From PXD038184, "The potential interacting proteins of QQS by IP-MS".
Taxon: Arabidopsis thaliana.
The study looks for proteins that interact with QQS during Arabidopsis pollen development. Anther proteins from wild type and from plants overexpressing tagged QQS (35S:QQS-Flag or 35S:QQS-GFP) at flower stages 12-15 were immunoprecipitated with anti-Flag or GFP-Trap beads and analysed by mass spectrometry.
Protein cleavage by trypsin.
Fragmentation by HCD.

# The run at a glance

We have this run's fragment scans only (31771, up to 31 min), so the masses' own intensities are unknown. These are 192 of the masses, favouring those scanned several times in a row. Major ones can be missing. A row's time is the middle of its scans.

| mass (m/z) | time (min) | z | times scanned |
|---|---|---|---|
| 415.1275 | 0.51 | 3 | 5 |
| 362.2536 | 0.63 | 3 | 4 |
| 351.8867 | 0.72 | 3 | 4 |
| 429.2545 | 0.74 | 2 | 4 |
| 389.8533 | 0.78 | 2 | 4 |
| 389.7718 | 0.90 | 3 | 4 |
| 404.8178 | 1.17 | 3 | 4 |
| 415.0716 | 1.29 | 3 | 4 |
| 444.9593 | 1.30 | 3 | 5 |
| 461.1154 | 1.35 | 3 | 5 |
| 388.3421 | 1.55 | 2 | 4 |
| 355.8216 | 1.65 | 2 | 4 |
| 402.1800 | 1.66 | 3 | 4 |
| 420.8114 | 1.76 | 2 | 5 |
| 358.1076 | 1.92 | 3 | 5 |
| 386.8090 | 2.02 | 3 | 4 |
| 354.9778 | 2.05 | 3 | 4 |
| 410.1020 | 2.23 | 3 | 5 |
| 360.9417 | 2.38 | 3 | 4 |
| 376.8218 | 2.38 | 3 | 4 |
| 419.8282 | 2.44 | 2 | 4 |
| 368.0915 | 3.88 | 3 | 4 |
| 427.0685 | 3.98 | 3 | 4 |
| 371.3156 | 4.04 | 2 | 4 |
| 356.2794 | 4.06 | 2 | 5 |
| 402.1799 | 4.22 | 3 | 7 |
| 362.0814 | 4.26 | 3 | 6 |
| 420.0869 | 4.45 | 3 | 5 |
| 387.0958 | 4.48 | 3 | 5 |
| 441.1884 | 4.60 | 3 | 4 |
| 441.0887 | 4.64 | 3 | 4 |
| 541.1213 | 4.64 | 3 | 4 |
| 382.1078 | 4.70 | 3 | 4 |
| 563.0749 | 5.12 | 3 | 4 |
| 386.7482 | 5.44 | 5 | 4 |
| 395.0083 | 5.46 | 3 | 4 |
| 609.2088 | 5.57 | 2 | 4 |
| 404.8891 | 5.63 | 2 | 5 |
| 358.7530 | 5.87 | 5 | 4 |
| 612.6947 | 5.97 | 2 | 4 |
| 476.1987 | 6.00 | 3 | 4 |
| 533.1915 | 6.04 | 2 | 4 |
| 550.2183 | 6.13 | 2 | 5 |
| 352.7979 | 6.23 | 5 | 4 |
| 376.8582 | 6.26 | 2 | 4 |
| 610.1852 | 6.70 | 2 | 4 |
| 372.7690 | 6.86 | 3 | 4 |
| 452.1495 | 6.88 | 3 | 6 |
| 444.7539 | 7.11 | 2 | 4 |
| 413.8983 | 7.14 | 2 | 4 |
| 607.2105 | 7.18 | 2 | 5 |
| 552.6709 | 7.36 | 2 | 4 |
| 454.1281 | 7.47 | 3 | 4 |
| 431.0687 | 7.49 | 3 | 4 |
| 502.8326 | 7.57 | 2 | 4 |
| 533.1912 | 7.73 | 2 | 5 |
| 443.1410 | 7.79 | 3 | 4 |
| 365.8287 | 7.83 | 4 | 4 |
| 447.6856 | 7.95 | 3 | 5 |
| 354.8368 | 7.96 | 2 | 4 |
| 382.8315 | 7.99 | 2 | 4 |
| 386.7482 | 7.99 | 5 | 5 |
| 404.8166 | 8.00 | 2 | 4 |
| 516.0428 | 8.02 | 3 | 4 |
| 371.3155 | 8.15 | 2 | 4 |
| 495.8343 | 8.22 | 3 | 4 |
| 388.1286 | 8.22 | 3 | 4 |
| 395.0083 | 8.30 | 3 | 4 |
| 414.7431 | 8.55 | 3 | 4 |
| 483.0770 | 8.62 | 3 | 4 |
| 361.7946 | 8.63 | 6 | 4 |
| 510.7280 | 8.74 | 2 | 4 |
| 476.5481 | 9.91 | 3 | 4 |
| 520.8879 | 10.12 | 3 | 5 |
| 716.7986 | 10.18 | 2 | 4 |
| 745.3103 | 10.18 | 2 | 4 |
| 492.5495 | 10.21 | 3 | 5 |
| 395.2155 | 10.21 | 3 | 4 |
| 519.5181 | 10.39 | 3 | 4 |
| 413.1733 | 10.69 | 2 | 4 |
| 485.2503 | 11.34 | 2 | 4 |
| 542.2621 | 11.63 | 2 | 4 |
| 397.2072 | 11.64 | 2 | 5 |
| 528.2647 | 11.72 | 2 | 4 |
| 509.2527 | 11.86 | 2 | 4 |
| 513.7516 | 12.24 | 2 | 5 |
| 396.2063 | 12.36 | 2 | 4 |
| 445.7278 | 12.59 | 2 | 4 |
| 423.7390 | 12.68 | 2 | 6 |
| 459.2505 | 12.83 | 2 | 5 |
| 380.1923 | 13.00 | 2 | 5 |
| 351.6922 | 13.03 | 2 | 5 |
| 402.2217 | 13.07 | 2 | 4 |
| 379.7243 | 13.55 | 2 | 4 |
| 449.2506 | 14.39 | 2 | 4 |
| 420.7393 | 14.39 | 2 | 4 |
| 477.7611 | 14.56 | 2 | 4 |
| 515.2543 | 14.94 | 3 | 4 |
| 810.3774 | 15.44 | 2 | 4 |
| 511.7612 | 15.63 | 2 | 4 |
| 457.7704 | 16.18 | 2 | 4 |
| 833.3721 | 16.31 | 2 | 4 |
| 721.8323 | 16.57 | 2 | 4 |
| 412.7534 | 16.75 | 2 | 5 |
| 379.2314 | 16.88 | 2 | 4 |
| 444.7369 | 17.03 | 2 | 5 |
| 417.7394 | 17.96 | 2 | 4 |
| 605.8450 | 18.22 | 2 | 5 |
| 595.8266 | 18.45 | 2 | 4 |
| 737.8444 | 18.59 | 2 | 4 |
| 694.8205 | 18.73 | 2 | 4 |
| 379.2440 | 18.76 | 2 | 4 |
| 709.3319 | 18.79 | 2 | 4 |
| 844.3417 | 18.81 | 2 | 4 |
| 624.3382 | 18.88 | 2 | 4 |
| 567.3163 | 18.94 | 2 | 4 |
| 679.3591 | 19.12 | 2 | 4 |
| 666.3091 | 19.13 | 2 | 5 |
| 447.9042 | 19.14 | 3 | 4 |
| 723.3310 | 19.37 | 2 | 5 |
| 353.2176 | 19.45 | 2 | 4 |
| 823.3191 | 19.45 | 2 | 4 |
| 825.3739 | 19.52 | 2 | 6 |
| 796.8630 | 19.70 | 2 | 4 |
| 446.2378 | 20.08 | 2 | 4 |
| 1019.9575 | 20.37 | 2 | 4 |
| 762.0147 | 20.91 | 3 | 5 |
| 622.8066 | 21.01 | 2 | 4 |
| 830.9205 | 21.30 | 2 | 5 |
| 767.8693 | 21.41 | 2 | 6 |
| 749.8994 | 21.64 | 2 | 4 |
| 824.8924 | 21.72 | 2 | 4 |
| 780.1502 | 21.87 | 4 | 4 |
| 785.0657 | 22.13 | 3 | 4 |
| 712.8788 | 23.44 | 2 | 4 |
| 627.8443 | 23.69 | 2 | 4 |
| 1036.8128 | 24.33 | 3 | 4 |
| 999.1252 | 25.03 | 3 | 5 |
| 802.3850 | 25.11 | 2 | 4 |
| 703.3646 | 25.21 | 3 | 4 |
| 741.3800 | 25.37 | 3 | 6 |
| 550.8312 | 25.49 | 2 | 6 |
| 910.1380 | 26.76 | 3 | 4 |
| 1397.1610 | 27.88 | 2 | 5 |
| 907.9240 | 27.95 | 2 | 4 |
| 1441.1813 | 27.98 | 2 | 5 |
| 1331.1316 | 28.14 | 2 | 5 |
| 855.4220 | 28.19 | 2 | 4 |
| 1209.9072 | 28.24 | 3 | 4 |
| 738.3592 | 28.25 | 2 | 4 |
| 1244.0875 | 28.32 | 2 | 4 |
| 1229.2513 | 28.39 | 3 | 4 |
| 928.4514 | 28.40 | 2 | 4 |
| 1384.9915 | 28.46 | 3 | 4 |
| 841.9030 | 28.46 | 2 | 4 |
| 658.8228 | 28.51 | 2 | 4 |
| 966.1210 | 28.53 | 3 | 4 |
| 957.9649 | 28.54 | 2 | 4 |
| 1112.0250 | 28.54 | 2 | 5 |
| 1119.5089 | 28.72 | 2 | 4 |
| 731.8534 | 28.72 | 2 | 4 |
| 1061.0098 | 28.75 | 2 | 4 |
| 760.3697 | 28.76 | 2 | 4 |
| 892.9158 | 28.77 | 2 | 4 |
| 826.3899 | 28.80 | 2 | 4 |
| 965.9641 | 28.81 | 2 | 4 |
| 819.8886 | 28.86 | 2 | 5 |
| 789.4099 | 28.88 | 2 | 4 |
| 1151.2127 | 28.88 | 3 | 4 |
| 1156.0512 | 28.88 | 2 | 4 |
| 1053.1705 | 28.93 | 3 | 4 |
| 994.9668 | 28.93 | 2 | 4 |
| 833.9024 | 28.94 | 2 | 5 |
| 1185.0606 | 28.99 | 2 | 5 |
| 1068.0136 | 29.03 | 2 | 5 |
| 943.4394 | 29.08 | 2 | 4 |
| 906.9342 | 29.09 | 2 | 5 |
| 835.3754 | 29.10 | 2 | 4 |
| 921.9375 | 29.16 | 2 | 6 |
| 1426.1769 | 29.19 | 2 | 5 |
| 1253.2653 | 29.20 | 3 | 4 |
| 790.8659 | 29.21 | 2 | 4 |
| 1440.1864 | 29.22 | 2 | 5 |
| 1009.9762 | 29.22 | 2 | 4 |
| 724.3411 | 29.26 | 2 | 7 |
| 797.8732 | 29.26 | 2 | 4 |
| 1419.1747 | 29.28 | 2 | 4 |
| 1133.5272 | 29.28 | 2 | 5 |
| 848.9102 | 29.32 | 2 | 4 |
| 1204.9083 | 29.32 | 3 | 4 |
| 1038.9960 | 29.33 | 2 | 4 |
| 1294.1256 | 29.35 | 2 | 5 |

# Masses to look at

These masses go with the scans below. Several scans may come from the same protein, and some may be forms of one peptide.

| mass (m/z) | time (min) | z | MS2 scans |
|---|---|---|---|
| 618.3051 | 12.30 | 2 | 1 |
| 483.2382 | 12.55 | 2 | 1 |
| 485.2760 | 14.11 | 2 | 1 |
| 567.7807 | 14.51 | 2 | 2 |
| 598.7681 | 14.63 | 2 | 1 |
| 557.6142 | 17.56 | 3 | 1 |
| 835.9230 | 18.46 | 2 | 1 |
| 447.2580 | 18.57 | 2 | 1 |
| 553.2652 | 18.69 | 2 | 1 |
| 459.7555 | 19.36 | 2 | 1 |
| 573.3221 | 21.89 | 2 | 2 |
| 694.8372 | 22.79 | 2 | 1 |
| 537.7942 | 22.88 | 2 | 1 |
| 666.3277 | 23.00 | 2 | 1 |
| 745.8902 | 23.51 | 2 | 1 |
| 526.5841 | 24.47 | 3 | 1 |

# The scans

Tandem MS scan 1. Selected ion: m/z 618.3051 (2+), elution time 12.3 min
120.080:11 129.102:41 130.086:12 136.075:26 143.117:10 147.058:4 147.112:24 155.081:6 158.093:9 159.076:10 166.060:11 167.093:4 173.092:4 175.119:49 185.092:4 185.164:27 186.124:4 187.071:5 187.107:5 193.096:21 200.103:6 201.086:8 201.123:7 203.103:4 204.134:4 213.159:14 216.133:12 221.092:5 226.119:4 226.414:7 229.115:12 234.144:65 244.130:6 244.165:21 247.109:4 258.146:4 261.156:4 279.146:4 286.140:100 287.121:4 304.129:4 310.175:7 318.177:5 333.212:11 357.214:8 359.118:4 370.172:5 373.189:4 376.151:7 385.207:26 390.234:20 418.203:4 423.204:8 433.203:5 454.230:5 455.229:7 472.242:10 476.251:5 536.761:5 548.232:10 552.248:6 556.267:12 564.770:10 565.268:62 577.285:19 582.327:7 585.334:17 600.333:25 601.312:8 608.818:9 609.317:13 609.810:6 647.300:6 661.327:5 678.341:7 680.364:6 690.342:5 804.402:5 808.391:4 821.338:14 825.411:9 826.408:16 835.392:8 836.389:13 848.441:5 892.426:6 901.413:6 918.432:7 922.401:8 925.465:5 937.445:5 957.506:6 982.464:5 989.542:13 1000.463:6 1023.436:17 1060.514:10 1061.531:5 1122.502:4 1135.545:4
Likeliest peptide: IVTTC(+71.04)VDDNGK (0.40); alternatively another sequence or form (0.60)
Source protein: Gamma-glutamyl hydrolase 2 (GGH2, O65355), if the peptide is right
Peak identities: y1 at 147.112 | y2 at 204.134 | y3 at 318.177 | y4 at 433.203 | y5 at 548.232 | y6 at 647.300 | y7 at 821.338 | y8 at 922.401 | y9 at 1023.436 | y10 at 1122.502 | b2 at 213.159 | b8 at 918.432 | y1-18 at 129.102 | y1-17 at 130.086 | y2-18 at 186.124 | y2-17 at 187.107 | a2 at 185.164

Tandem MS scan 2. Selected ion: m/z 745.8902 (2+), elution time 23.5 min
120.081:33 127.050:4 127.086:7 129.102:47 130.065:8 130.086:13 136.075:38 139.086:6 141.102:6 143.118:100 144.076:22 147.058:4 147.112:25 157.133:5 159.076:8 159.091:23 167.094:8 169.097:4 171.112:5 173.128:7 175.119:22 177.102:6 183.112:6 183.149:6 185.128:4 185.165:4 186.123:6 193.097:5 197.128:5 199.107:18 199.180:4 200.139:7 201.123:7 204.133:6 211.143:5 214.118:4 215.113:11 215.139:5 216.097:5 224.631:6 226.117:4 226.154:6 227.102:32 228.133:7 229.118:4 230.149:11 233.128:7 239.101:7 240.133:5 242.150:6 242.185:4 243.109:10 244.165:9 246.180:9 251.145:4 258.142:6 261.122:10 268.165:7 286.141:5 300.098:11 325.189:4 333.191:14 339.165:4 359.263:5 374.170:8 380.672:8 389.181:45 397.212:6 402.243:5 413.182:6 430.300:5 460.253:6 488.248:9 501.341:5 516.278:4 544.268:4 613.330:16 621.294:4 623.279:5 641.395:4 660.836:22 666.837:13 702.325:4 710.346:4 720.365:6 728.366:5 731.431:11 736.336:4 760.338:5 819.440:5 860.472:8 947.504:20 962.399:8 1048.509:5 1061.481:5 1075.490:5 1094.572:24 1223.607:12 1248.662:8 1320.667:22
Likeliest peptide: (+57.02)-LPEFSETEAALVK (0.90)
Source protein: Myrosinase 1 (TGG1, P37702)
Peak identities: y1 at 147.112 | y2 at 246.180 | y3 at 359.263 | y4 at 430.300 | y5 at 501.341 | y7 at 731.431 | y8 at 860.472 | y9 at 947.504 | y10 at 1094.572 | y11 at 1223.607 | y12 at 1320.667 | y12(2+) at 660.836 | b1 at 171.112 | b2 at 268.165 | b3 at 397.212 | b4 at 544.268 | b6 at 760.338 | b9 at 1061.481 | y1-18 at 129.102 | y1-17 at 130.086 | a1 at 143.118 | a4 at 516.278 | PEF internal at 374.170 | imm. F at 120.081

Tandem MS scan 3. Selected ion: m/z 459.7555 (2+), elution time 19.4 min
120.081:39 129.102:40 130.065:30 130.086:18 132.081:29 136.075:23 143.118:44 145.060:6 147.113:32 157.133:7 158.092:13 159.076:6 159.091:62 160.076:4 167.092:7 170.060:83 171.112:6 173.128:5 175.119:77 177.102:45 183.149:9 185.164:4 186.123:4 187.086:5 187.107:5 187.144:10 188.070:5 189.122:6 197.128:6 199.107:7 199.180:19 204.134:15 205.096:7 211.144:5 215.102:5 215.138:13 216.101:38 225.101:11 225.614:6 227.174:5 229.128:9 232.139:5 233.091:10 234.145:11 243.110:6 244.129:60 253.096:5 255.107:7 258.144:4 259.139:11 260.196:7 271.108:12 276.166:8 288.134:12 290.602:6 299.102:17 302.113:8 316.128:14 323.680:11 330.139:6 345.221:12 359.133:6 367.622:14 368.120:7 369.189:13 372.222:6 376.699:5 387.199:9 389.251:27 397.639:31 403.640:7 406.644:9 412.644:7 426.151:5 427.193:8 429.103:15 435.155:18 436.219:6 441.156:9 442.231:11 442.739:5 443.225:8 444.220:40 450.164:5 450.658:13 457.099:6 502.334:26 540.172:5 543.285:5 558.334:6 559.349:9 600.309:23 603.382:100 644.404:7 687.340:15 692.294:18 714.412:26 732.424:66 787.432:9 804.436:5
Likeliest peptide: WETIITR (0.99)
Source protein: hypothetical protein (AT9943_LOCUS12349, A0A7G2ETK8)
Peak identities: y1 at 175.119 | y2 at 276.166 | y3 at 389.251 | y4 at 502.334 | y5 at 603.382 | y6 at 732.424 | b2 at 316.128 | y1-17 at 158.092 | y2-17 at 259.139 | y3-17 at 372.222 | y6-18 at 714.412 | a2 at 288.134 | imm. W at 159.091

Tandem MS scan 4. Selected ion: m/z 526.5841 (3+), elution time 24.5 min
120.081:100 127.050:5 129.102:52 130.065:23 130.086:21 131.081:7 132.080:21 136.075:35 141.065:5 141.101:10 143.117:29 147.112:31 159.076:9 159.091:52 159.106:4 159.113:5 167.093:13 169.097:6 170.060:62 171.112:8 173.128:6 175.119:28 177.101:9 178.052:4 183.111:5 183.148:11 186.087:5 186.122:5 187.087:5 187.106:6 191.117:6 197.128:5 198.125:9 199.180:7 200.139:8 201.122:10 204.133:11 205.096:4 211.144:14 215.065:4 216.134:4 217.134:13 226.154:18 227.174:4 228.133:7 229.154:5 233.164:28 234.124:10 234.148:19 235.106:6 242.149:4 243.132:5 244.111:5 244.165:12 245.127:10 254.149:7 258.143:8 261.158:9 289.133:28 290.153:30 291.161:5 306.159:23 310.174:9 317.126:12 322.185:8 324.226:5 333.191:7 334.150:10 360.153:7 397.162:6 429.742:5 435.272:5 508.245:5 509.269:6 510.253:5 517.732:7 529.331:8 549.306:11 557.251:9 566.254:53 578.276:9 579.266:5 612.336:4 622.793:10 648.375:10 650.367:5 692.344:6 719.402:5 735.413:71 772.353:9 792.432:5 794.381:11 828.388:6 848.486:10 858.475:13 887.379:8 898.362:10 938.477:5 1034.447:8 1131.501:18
Likeliest peptide: WFLPFDH(+57.02)SQESK (0.85); alternatively another sequence or form (0.15)
Source protein: Myrosinase 1 (TGG1, P37702)
Peak identities: y1 at 147.112 | y2 at 234.148 | y5 at 578.276 | y6 at 772.353 | y7 at 887.379 | y8 at 1034.447 | y8(2+) at 517.732 | y9 at 1131.501 | y9(2+) at 566.254 | y10(2+) at 622.793 | b2 at 334.150 | y1-18 at 129.102 | y1-17 at 130.086 | y2-18 at 216.134 | y9-18(2+) at 557.251 | a2 at 306.159 | PFD internal at 360.153 | imm. F at 120.081 | imm. W at 159.091

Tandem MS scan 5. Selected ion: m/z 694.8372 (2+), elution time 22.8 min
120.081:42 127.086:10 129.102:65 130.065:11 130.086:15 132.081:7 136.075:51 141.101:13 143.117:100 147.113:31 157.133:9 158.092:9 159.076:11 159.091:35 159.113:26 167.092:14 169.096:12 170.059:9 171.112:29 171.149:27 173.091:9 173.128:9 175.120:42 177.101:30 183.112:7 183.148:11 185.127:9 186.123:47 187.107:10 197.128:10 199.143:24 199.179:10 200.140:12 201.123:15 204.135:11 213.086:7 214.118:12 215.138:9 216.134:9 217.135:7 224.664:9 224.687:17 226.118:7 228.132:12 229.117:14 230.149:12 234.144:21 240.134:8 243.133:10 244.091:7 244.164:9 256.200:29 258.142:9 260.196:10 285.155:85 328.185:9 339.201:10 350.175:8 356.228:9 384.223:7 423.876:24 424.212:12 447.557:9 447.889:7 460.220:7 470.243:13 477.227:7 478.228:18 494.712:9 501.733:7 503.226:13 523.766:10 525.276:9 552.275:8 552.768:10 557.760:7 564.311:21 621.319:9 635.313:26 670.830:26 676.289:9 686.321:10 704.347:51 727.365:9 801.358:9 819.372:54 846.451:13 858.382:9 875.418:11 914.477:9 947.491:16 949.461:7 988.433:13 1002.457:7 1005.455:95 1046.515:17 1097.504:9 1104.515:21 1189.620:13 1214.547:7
Likeliest peptide: GLNVWDSFTH(+57.02)R (0.75); alternatively another sequence or form (0.25)
Source protein: Myrosinase 1 (TGG1, P37702), if the peptide is right
Peak identities: y1 at 175.120 | y3 at 470.243 | y5 at 704.347 | y6 at 819.372 | y7 at 1005.455 | y7(2+) at 503.226 | y8 at 1104.515 | y8(2+) at 552.768 | b2 at 171.112 | b3 at 285.155 | b4 at 384.223 | b10 at 1214.547 | y1-17 at 158.092 | y6-18 at 801.358 | y7-17 at 988.433 | y7-17(2+) at 494.712 | b9-18 at 1002.457 | a2 at 143.117 | a4 at 356.228 | p-17(2+) at 686.321 | imm. F at 120.081 | imm. W at 159.091

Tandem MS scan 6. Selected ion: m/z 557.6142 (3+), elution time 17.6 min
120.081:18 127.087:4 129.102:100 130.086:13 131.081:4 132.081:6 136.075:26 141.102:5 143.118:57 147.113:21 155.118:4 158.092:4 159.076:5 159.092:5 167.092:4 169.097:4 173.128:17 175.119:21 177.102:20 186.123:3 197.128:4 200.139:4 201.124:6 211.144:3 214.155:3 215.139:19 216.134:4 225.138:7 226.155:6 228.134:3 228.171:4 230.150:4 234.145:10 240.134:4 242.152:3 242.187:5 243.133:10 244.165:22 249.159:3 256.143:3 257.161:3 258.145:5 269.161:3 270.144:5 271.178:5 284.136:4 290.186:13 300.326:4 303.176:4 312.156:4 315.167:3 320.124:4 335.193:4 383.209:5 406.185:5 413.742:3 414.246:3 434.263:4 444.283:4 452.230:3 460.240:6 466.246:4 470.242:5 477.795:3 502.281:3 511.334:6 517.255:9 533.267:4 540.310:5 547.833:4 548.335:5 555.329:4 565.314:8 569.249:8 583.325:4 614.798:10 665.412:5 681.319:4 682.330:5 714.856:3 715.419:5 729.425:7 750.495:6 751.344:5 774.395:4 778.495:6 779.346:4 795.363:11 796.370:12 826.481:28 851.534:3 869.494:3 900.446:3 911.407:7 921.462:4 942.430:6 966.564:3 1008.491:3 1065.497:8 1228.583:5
Likeliest peptide: LESIYGSFE(+57.02)KPSEK (0.65); alternatively LESIYGSFEKPSE(+57.02)K (0.15); alternatively LESIYGSFEK(+57.02)PSEK (0.05)
These differ only in where the modification sits.
Source protein: Large ribosomal subunit protein uL4z (RPL4A, Q9SF40) (or a close relative)
Peak identities, assuming the first: y1 at 147.113 | y4 at 460.240 | y6 at 774.395 | y7 at 921.462 | y8 at 1008.491 | y9(2+) at 533.267 | y10 at 1228.583 | y10(2+) at 614.798 | y12(2+) at 714.856 | b2 at 243.133 | y1-18 at 129.102 | y1-17 at 130.086 | y2-18 at 258.145 | y7-18(2+) at 452.230 | b3-18 at 312.156 | b9-18 at 1065.497 | a2 at 215.139 | imm. F at 120.081 | imm. Y at 136.075

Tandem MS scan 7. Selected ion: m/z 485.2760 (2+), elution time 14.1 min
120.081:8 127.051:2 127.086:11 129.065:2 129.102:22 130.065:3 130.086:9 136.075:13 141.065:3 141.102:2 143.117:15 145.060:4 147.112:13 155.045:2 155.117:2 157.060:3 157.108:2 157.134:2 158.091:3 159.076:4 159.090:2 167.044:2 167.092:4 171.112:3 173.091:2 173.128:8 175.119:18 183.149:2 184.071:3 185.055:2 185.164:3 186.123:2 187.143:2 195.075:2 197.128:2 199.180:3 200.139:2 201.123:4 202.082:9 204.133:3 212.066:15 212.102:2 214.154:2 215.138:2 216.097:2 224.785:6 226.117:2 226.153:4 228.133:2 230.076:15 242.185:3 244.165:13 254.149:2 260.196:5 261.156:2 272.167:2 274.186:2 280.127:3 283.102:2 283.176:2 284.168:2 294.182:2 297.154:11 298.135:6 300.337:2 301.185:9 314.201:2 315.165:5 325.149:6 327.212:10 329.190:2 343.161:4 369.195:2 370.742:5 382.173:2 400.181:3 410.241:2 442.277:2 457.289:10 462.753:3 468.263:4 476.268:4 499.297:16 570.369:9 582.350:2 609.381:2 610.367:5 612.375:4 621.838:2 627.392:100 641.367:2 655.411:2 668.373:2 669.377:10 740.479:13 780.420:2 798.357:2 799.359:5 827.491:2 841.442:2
Likeliest peptide: (+27.99)-NSIGIRPGK (0.85); alternatively another sequence or form (0.15)
Source protein: Large ribosomal subunit protein uL4z (RPL4A, Q9SF40) (or a close relative)
Peak identities: y1 at 147.112 | y2 at 204.133 | y3 at 301.185 | y4 at 457.289 | y5 at 570.369 | y6 at 627.392 | y6(2+) at 314.201 | y7 at 740.479 | y7(2+) at 370.742 | b2 at 230.076 | b3 at 343.161 | b4 at 400.181 | b6 at 669.377 | y1-18 at 129.102 | y1-17 at 130.086 | y2-18 at 186.123 | y3-18 at 283.176 | y6-17 at 610.367 | b2-18 at 212.066 | b3-18 at 325.149 | b4-18 at 382.173 | a2 at 202.082 | a3 at 315.165 | a6 at 641.367 | p-18(2+) at 476.268 | IG-28 internal at 143.117 | IG internal at 171.112 | SI-28 internal at 173.128 | SI internal at 201.123 | GIR internal at 327.212

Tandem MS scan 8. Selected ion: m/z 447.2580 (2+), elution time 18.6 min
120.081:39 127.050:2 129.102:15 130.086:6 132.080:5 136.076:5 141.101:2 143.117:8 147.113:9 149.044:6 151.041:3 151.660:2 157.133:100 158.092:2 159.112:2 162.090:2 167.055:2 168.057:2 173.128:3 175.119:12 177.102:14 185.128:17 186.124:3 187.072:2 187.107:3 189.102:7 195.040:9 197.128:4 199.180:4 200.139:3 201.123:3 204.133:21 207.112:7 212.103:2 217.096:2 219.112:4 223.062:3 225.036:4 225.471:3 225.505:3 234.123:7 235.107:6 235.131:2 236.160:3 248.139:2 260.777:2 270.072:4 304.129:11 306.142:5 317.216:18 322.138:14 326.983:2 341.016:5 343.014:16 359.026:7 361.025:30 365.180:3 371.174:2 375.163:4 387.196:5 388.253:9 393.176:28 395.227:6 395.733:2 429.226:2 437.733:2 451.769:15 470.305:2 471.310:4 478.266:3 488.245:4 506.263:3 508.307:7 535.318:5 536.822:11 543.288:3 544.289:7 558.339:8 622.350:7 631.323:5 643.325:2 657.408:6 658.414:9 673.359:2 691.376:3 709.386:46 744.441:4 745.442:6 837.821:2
Likeliest peptide: AISSFAIGK (0.99)
Source protein: hypothetical protein (AT9943_LOCUS12349, A0A7G2ETK8)
Peak identities: y1 at 147.113 | y2 at 204.133 | y3 at 317.216 | y4 at 388.253 | y5 at 535.318 | y6 at 622.350 | y7 at 709.386 | b2 at 185.128 | b5 at 506.263 | y1-18 at 129.102 | y1-17 at 130.086 | y2-18 at 186.124 | y2-17 at 187.107 | y7-18 at 691.376 | b5-18 at 488.245 | a2 at 157.133 | a5 at 478.266 | IS-28 internal at 173.128 | IS internal at 201.123 | SF-28 internal at 207.112 | SF-18 internal at 217.096 | FA internal at 219.112 | SF internal at 235.107 | SSF-18 internal at 304.129 | SFA internal at 306.142 | SSF internal at 322.138 | SSFA internal at 393.176 | imm. F at 120.081

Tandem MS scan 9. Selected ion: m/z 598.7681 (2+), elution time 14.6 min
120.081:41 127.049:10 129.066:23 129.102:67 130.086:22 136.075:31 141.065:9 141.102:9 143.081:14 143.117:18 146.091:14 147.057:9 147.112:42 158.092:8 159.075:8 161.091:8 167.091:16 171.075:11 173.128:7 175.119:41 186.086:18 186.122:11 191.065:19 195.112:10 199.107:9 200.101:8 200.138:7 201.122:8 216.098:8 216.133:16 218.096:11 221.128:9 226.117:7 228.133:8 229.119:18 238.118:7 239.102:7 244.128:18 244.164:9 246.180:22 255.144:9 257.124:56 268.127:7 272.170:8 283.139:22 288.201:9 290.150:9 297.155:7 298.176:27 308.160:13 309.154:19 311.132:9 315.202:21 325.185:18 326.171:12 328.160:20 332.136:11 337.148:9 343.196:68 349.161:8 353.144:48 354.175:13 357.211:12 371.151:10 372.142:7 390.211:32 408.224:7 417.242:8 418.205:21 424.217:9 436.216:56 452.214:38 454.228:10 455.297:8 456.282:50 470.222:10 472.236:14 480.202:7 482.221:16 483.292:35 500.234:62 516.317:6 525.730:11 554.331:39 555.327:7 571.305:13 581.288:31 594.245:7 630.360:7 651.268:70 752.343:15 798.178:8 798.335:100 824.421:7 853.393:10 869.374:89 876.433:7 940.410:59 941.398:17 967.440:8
Likeliest peptide: AGQAAFGNMC(+71.04)R (0.90)
Source protein: Large ribosomal subunit protein uL4z (RPL4A, Q9SF40) (or a close relative)
Peak identities: y1 at 175.119 | y2 at 349.161 | y3 at 480.202 | y4 at 594.245 | y5 at 651.268 | y6 at 798.335 | y7 at 869.374 | y8 at 940.410 | b2 at 129.066 | b3 at 257.124 | b4 at 328.160 | y1-17 at 158.092 | y2-17 at 332.136 | b4-17 at 311.132 | AAF internal at 290.150 | QAAF internal at 418.205 | imm. F at 120.081

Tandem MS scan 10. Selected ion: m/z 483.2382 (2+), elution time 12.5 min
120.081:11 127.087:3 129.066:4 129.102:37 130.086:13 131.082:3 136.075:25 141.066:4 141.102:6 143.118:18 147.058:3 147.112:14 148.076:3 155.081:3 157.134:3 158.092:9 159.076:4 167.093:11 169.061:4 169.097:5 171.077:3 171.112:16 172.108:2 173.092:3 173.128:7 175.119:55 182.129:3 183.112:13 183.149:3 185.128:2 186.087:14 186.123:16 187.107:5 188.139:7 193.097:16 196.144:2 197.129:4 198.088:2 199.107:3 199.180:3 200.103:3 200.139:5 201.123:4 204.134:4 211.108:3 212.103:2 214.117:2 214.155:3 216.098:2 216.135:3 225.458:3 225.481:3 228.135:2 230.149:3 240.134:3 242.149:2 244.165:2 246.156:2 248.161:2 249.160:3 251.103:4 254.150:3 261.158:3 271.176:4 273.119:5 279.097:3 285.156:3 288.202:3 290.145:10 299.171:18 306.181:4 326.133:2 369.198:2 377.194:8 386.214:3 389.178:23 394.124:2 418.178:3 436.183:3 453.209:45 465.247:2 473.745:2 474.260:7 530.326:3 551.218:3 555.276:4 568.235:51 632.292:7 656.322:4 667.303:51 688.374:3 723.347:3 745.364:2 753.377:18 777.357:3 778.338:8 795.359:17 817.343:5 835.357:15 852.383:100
Likeliest peptide: IGQVDYDR (0.99)
Source protein: hypothetical protein (AT9943_LOCUS12349, A0A7G2ETK8)
Peak identities: y1 at 175.119 | y2 at 290.145 | y3 at 453.209 | y4 at 568.235 | y5 at 667.303 | y6 at 795.359 | y7 at 852.383 | b2 at 171.112 | b3 at 299.171 | y1-17 at 158.092 | y2-17 at 273.119 | y3-17 at 436.183 | y6-18 at 777.357 | y6-17 at 778.338 | y6-18(2+) at 389.178 | y7-17 at 835.357 | y7-17(2+) at 418.178 | a2 at 143.118 | a3 at 271.176 | GQ internal at 186.087 | QV-28 internal at 200.139 | QV internal at 228.135 | DY-28 internal at 251.103 | DY internal at 279.097 | GQV internal at 285.156 | DYD internal at 394.124 | imm. Y at 136.075

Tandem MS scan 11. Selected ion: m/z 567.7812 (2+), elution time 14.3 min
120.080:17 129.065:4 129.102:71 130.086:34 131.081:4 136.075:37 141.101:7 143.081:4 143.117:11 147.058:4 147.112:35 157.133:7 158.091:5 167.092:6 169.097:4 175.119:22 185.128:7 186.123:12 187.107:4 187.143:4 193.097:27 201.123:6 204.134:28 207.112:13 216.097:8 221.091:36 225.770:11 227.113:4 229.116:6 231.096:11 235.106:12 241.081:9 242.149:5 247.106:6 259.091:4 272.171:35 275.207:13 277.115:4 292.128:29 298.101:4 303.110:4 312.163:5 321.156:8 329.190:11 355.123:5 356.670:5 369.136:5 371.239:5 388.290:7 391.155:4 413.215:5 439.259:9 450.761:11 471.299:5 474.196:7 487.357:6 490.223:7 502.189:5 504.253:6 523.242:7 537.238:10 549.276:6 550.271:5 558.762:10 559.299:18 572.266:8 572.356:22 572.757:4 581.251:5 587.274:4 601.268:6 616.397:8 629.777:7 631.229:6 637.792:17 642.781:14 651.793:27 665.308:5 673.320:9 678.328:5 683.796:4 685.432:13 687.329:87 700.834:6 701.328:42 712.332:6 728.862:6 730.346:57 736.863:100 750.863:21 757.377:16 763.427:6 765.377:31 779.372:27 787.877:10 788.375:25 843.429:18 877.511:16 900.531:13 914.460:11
Likeliest peptide: GYALGTD(+57.02)APGR (0.70); alternatively another sequence or form (0.30)
Source protein: Myrosinase 1 (TGG1, P37702) (or a close relative), if the peptide is right
Peak identities: y1 at 175.119 | y3 at 329.190 | y6 at 673.320 | y7 at 730.346 | y8 at 843.429 | y9 at 914.460 | b2 at 221.091 | b3 at 292.128 | y1-17 at 158.091 | y3-17 at 312.163 | y7-18 at 712.332 | y7-18(2+) at 356.670 | y8-18(2+) at 413.215 | a2 at 193.097 | ALG internal at 242.149 | imm. Y at 136.075

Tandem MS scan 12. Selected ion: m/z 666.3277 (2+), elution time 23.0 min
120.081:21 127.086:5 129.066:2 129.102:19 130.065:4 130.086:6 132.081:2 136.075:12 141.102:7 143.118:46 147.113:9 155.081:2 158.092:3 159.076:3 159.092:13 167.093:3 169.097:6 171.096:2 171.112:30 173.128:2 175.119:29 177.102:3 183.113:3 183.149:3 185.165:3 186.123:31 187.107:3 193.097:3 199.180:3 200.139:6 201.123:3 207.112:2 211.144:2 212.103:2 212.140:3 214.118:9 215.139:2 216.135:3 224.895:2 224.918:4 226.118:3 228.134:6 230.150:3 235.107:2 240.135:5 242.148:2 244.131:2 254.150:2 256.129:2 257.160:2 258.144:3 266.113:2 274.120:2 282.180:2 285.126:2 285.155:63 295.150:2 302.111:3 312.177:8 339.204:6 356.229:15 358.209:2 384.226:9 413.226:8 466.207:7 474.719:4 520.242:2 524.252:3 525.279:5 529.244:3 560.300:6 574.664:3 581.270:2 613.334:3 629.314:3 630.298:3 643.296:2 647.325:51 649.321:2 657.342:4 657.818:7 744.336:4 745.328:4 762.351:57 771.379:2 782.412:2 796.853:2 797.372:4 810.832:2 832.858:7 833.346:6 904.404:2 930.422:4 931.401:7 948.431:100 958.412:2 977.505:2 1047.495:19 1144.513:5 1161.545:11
Likeliest peptide: GLNVWDSFTHR (0.99)
Source protein: Myrosinase 1 (TGG1, P37702)
Peak identities: y1 at 175.119 | y2 at 312.177 | y3 at 413.226 | y5 at 647.325 | y6 at 762.351 | y7 at 948.431 | y7(2+) at 474.719 | y8 at 1047.495 | y8(2+) at 524.252 | y9 at 1161.545 | y9(2+) at 581.270 | b2 at 171.112 | b3 at 285.155 | b4 at 384.226 | y1-17 at 158.092 | y2-17 at 295.150 | y5-18 at 629.314 | y5-17 at 630.298 | y6-18 at 744.336 | y6-17 at 745.328 | y7-18 at 930.422 | y7-17 at 931.401 | y7-17(2+) at 466.207 | y9-17 at 1144.513 | a2 at 143.118 | a3 at 257.160 | a4 at 356.229 | p-17(2+) at 657.818 | NV-28 internal at 186.123 | LN-28 internal at 200.139 | SF-28 internal at 207.112 | NV internal at 214.118 | LN internal at 228.134 | SF internal at 235.107 | WD-28 internal at 274.120 | WD internal at 302.111 | imm. F at 120.081 | imm. W at 159.092

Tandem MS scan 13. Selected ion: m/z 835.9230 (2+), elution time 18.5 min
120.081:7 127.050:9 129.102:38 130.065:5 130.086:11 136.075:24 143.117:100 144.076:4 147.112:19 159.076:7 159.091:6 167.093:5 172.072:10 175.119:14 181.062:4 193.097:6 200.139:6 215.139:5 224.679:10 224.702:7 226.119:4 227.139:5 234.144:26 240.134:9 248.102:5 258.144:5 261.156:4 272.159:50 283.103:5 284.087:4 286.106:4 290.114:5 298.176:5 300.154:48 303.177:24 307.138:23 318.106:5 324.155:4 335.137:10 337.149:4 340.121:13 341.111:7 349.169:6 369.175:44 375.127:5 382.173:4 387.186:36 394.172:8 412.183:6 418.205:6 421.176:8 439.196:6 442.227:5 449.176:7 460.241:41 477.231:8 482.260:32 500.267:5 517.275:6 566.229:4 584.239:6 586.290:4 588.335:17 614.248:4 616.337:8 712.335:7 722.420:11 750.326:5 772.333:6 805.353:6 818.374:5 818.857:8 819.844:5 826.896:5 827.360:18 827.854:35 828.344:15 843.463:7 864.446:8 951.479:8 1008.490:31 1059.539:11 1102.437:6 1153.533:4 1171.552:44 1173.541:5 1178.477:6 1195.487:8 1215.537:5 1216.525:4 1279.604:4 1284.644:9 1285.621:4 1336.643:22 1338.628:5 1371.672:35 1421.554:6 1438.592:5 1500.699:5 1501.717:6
Likeliest peptide: (+57.02)-LESIYGSFEKPSEK (0.80); alternatively LE(+57.02)SIYGSFEKPSEK (0.05)
These differ only in where the modification sits.
Source protein: Large ribosomal subunit protein uL4z (RPL4A, Q9SF40) (or a close relative)
Peak identities, assuming the first: y1 at 147.112 | y4 at 460.241 | y5 at 588.335 | y7 at 864.446 | y8 at 951.479 | y9 at 1008.490 | y10 at 1171.552 | y10(2+) at 586.290 | y11 at 1284.644 | y12 at 1371.672 | y13 at 1500.699 | b2 at 300.154 | b3 at 387.186 | b4 at 500.267 | y1-18 at 129.102 | y1-17 at 130.086 | y2-18 at 258.144 | y4-18 at 442.227 | y10-18 at 1153.533 | b3-18 at 369.175 | b4-18 at 482.260 | a1 at 143.117 | a2 at 272.159 | p-18(2+) at 826.896 | imm. F at 120.081 | imm. Y at 136.075

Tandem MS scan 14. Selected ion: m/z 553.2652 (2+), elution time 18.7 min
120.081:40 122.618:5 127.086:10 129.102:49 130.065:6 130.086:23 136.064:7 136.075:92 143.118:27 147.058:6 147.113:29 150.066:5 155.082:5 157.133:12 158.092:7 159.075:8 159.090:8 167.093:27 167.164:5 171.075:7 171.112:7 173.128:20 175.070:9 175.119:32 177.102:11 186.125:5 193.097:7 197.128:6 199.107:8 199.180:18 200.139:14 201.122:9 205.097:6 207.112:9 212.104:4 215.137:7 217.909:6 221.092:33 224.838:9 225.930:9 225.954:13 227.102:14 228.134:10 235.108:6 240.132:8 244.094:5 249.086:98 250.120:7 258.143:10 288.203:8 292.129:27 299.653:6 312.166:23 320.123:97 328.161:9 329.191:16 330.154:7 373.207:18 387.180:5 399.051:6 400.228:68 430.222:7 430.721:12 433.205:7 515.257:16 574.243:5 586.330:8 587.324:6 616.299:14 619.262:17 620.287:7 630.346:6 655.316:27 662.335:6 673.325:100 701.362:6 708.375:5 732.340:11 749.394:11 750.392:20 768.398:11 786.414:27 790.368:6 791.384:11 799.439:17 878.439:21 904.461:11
Likeliest peptide: (+27.99)-GYALGTDAPGR (0.85); alternatively another sequence or form (0.15)
Source protein: Myrosinase 1 (TGG1, P37702) (or a close relative)
Peak identities: y1 at 175.119 | y3 at 329.191 | y4 at 400.228 | y5 at 515.257 | y6 at 616.299 | y7 at 673.325 | y8 at 786.414 | b2 at 249.086 | b3 at 320.123 | b4 at 433.205 | y1-17 at 158.092 | y3-17 at 312.166 | y6-18(2+) at 299.653 | y7-18 at 655.316 | y7-18(2+) at 328.161 | y8-18 at 768.398 | a2 at 221.092 | a3 at 292.129 | PG-28 internal at 127.086 | LG-28 internal at 143.118 | PG internal at 155.082 | GT internal at 159.075 | LG internal at 171.112 | YA-28 internal at 207.112 | YA internal at 235.108 | imm. Y at 136.075

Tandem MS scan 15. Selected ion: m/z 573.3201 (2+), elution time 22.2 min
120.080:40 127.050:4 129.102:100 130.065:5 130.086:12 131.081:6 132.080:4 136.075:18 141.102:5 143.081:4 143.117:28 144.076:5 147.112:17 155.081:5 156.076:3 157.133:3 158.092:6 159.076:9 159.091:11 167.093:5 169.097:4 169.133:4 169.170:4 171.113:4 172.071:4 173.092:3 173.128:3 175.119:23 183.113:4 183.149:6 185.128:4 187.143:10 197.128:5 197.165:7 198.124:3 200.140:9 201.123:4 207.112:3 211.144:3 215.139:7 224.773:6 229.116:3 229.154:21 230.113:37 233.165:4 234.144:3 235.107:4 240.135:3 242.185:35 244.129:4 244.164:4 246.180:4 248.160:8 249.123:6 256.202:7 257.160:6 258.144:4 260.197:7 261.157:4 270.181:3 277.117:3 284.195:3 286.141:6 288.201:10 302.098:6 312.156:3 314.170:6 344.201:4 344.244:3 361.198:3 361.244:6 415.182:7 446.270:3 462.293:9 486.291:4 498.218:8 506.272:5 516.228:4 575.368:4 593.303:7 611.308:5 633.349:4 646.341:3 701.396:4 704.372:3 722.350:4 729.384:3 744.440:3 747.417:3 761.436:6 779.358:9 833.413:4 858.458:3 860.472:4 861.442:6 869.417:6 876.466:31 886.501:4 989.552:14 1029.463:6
Likeliest peptide: unassigned

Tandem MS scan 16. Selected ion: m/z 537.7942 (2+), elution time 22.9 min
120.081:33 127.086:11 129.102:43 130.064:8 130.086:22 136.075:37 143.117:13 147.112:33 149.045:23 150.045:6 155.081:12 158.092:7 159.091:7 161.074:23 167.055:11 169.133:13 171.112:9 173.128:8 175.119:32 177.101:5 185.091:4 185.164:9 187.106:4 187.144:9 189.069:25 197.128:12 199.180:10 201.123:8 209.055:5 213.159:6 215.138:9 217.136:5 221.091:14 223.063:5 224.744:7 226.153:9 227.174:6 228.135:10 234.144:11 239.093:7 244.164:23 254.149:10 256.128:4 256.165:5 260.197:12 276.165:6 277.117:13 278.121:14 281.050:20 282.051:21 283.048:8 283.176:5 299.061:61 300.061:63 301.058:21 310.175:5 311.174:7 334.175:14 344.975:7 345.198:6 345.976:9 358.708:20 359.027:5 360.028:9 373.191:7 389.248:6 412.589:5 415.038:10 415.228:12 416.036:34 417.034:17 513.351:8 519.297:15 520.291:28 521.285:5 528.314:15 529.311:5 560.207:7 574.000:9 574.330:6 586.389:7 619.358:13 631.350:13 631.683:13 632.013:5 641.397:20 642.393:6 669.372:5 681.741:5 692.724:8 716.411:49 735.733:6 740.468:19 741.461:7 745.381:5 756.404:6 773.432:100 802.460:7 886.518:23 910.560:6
Likeliest peptide: GMIGPVMITR (0.99)
Source protein: Myrosinase 1 (TGG1, P37702)
Peak identities: y1 at 175.119 | y2 at 276.165 | y3 at 389.248 | y4 at 520.291 | y5 at 619.358 | y6 at 716.411 | y6(2+) at 358.708 | y7 at 773.432 | y8 at 886.518 | b2 at 189.069 | y1-17 at 158.092 | y7-17 at 756.404 | a2 at 161.074 | GPV internal at 254.149

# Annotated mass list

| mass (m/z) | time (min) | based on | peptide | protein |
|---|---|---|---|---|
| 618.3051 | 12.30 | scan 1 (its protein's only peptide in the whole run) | IVTTC(+71.04)VDDNGK (only a guess) | GGH2, if the peptide is right (rests on one peptide) |
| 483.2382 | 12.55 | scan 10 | IGQVDYDR | hypothetical protein (A0A7G2ETK8) |
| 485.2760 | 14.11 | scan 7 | (+27.99)-NSIGIRPGK | RPL4A (or a close relative) |
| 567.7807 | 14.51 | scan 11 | GYALGTD(+57.02)APGR (uncertain) | TGG1 (or a close relative), if the peptide is right |
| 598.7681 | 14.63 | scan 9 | AGQAAFGNMC(+71.04)R | RPL4A (or a close relative) |
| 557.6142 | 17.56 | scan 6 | LESIYGSFE(+57.02)KPSEK (site uncertain) | RPL4A (or a close relative) |
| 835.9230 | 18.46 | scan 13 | (+57.02)-LESIYGSFEKPSEK (site uncertain) | RPL4A (or a close relative) |
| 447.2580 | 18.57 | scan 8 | AISSFAIGK | hypothetical protein (A0A7G2ETK8) |
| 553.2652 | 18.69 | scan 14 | (+27.99)-GYALGTDAPGR | TGG1 (or a close relative) |
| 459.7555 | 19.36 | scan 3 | WETIITR | hypothetical protein (A0A7G2ETK8) |
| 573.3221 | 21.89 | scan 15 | unknown | - |
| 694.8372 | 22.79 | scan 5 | GLNVWDSFTH(+57.02)R (uncertain) | TGG1, if the peptide is right |
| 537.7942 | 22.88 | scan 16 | GMIGPVMITR | TGG1 |
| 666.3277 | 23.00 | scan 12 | GLNVWDSFTHR | TGG1 |
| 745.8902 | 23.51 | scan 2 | (+57.02)-LPEFSETEAALVK | TGG1 |
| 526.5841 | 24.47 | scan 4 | WFLPFDH(+57.02)SQESK | TGG1 |

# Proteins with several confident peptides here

- Scans 2, 4, 12, 14 and 16: 5 peptides of Myrosinase 1 (TGG1, P37702). These scans cover residues 65-75, 213-223, 269-290 and 325-337 of its 541 residues. 1 of the peptides could also come from a close relative. Scans 5 and 11 may belong here too.
- Scans 3, 8 and 10: 3 peptides of hypothetical protein (AT9943_LOCUS12349, A0A7G2ETK8). These scans cover residues 90-97, 109-117 and 173-179 of its 724 residues.
- Scans 6, 7, 9 and 13: 3 peptides of Large ribosomal subunit protein uL4z (RPL4A, Q9SF40). These scans cover residues 92-102, 190-198 and 266-279 of its 406 residues. Each could also come from a close relative.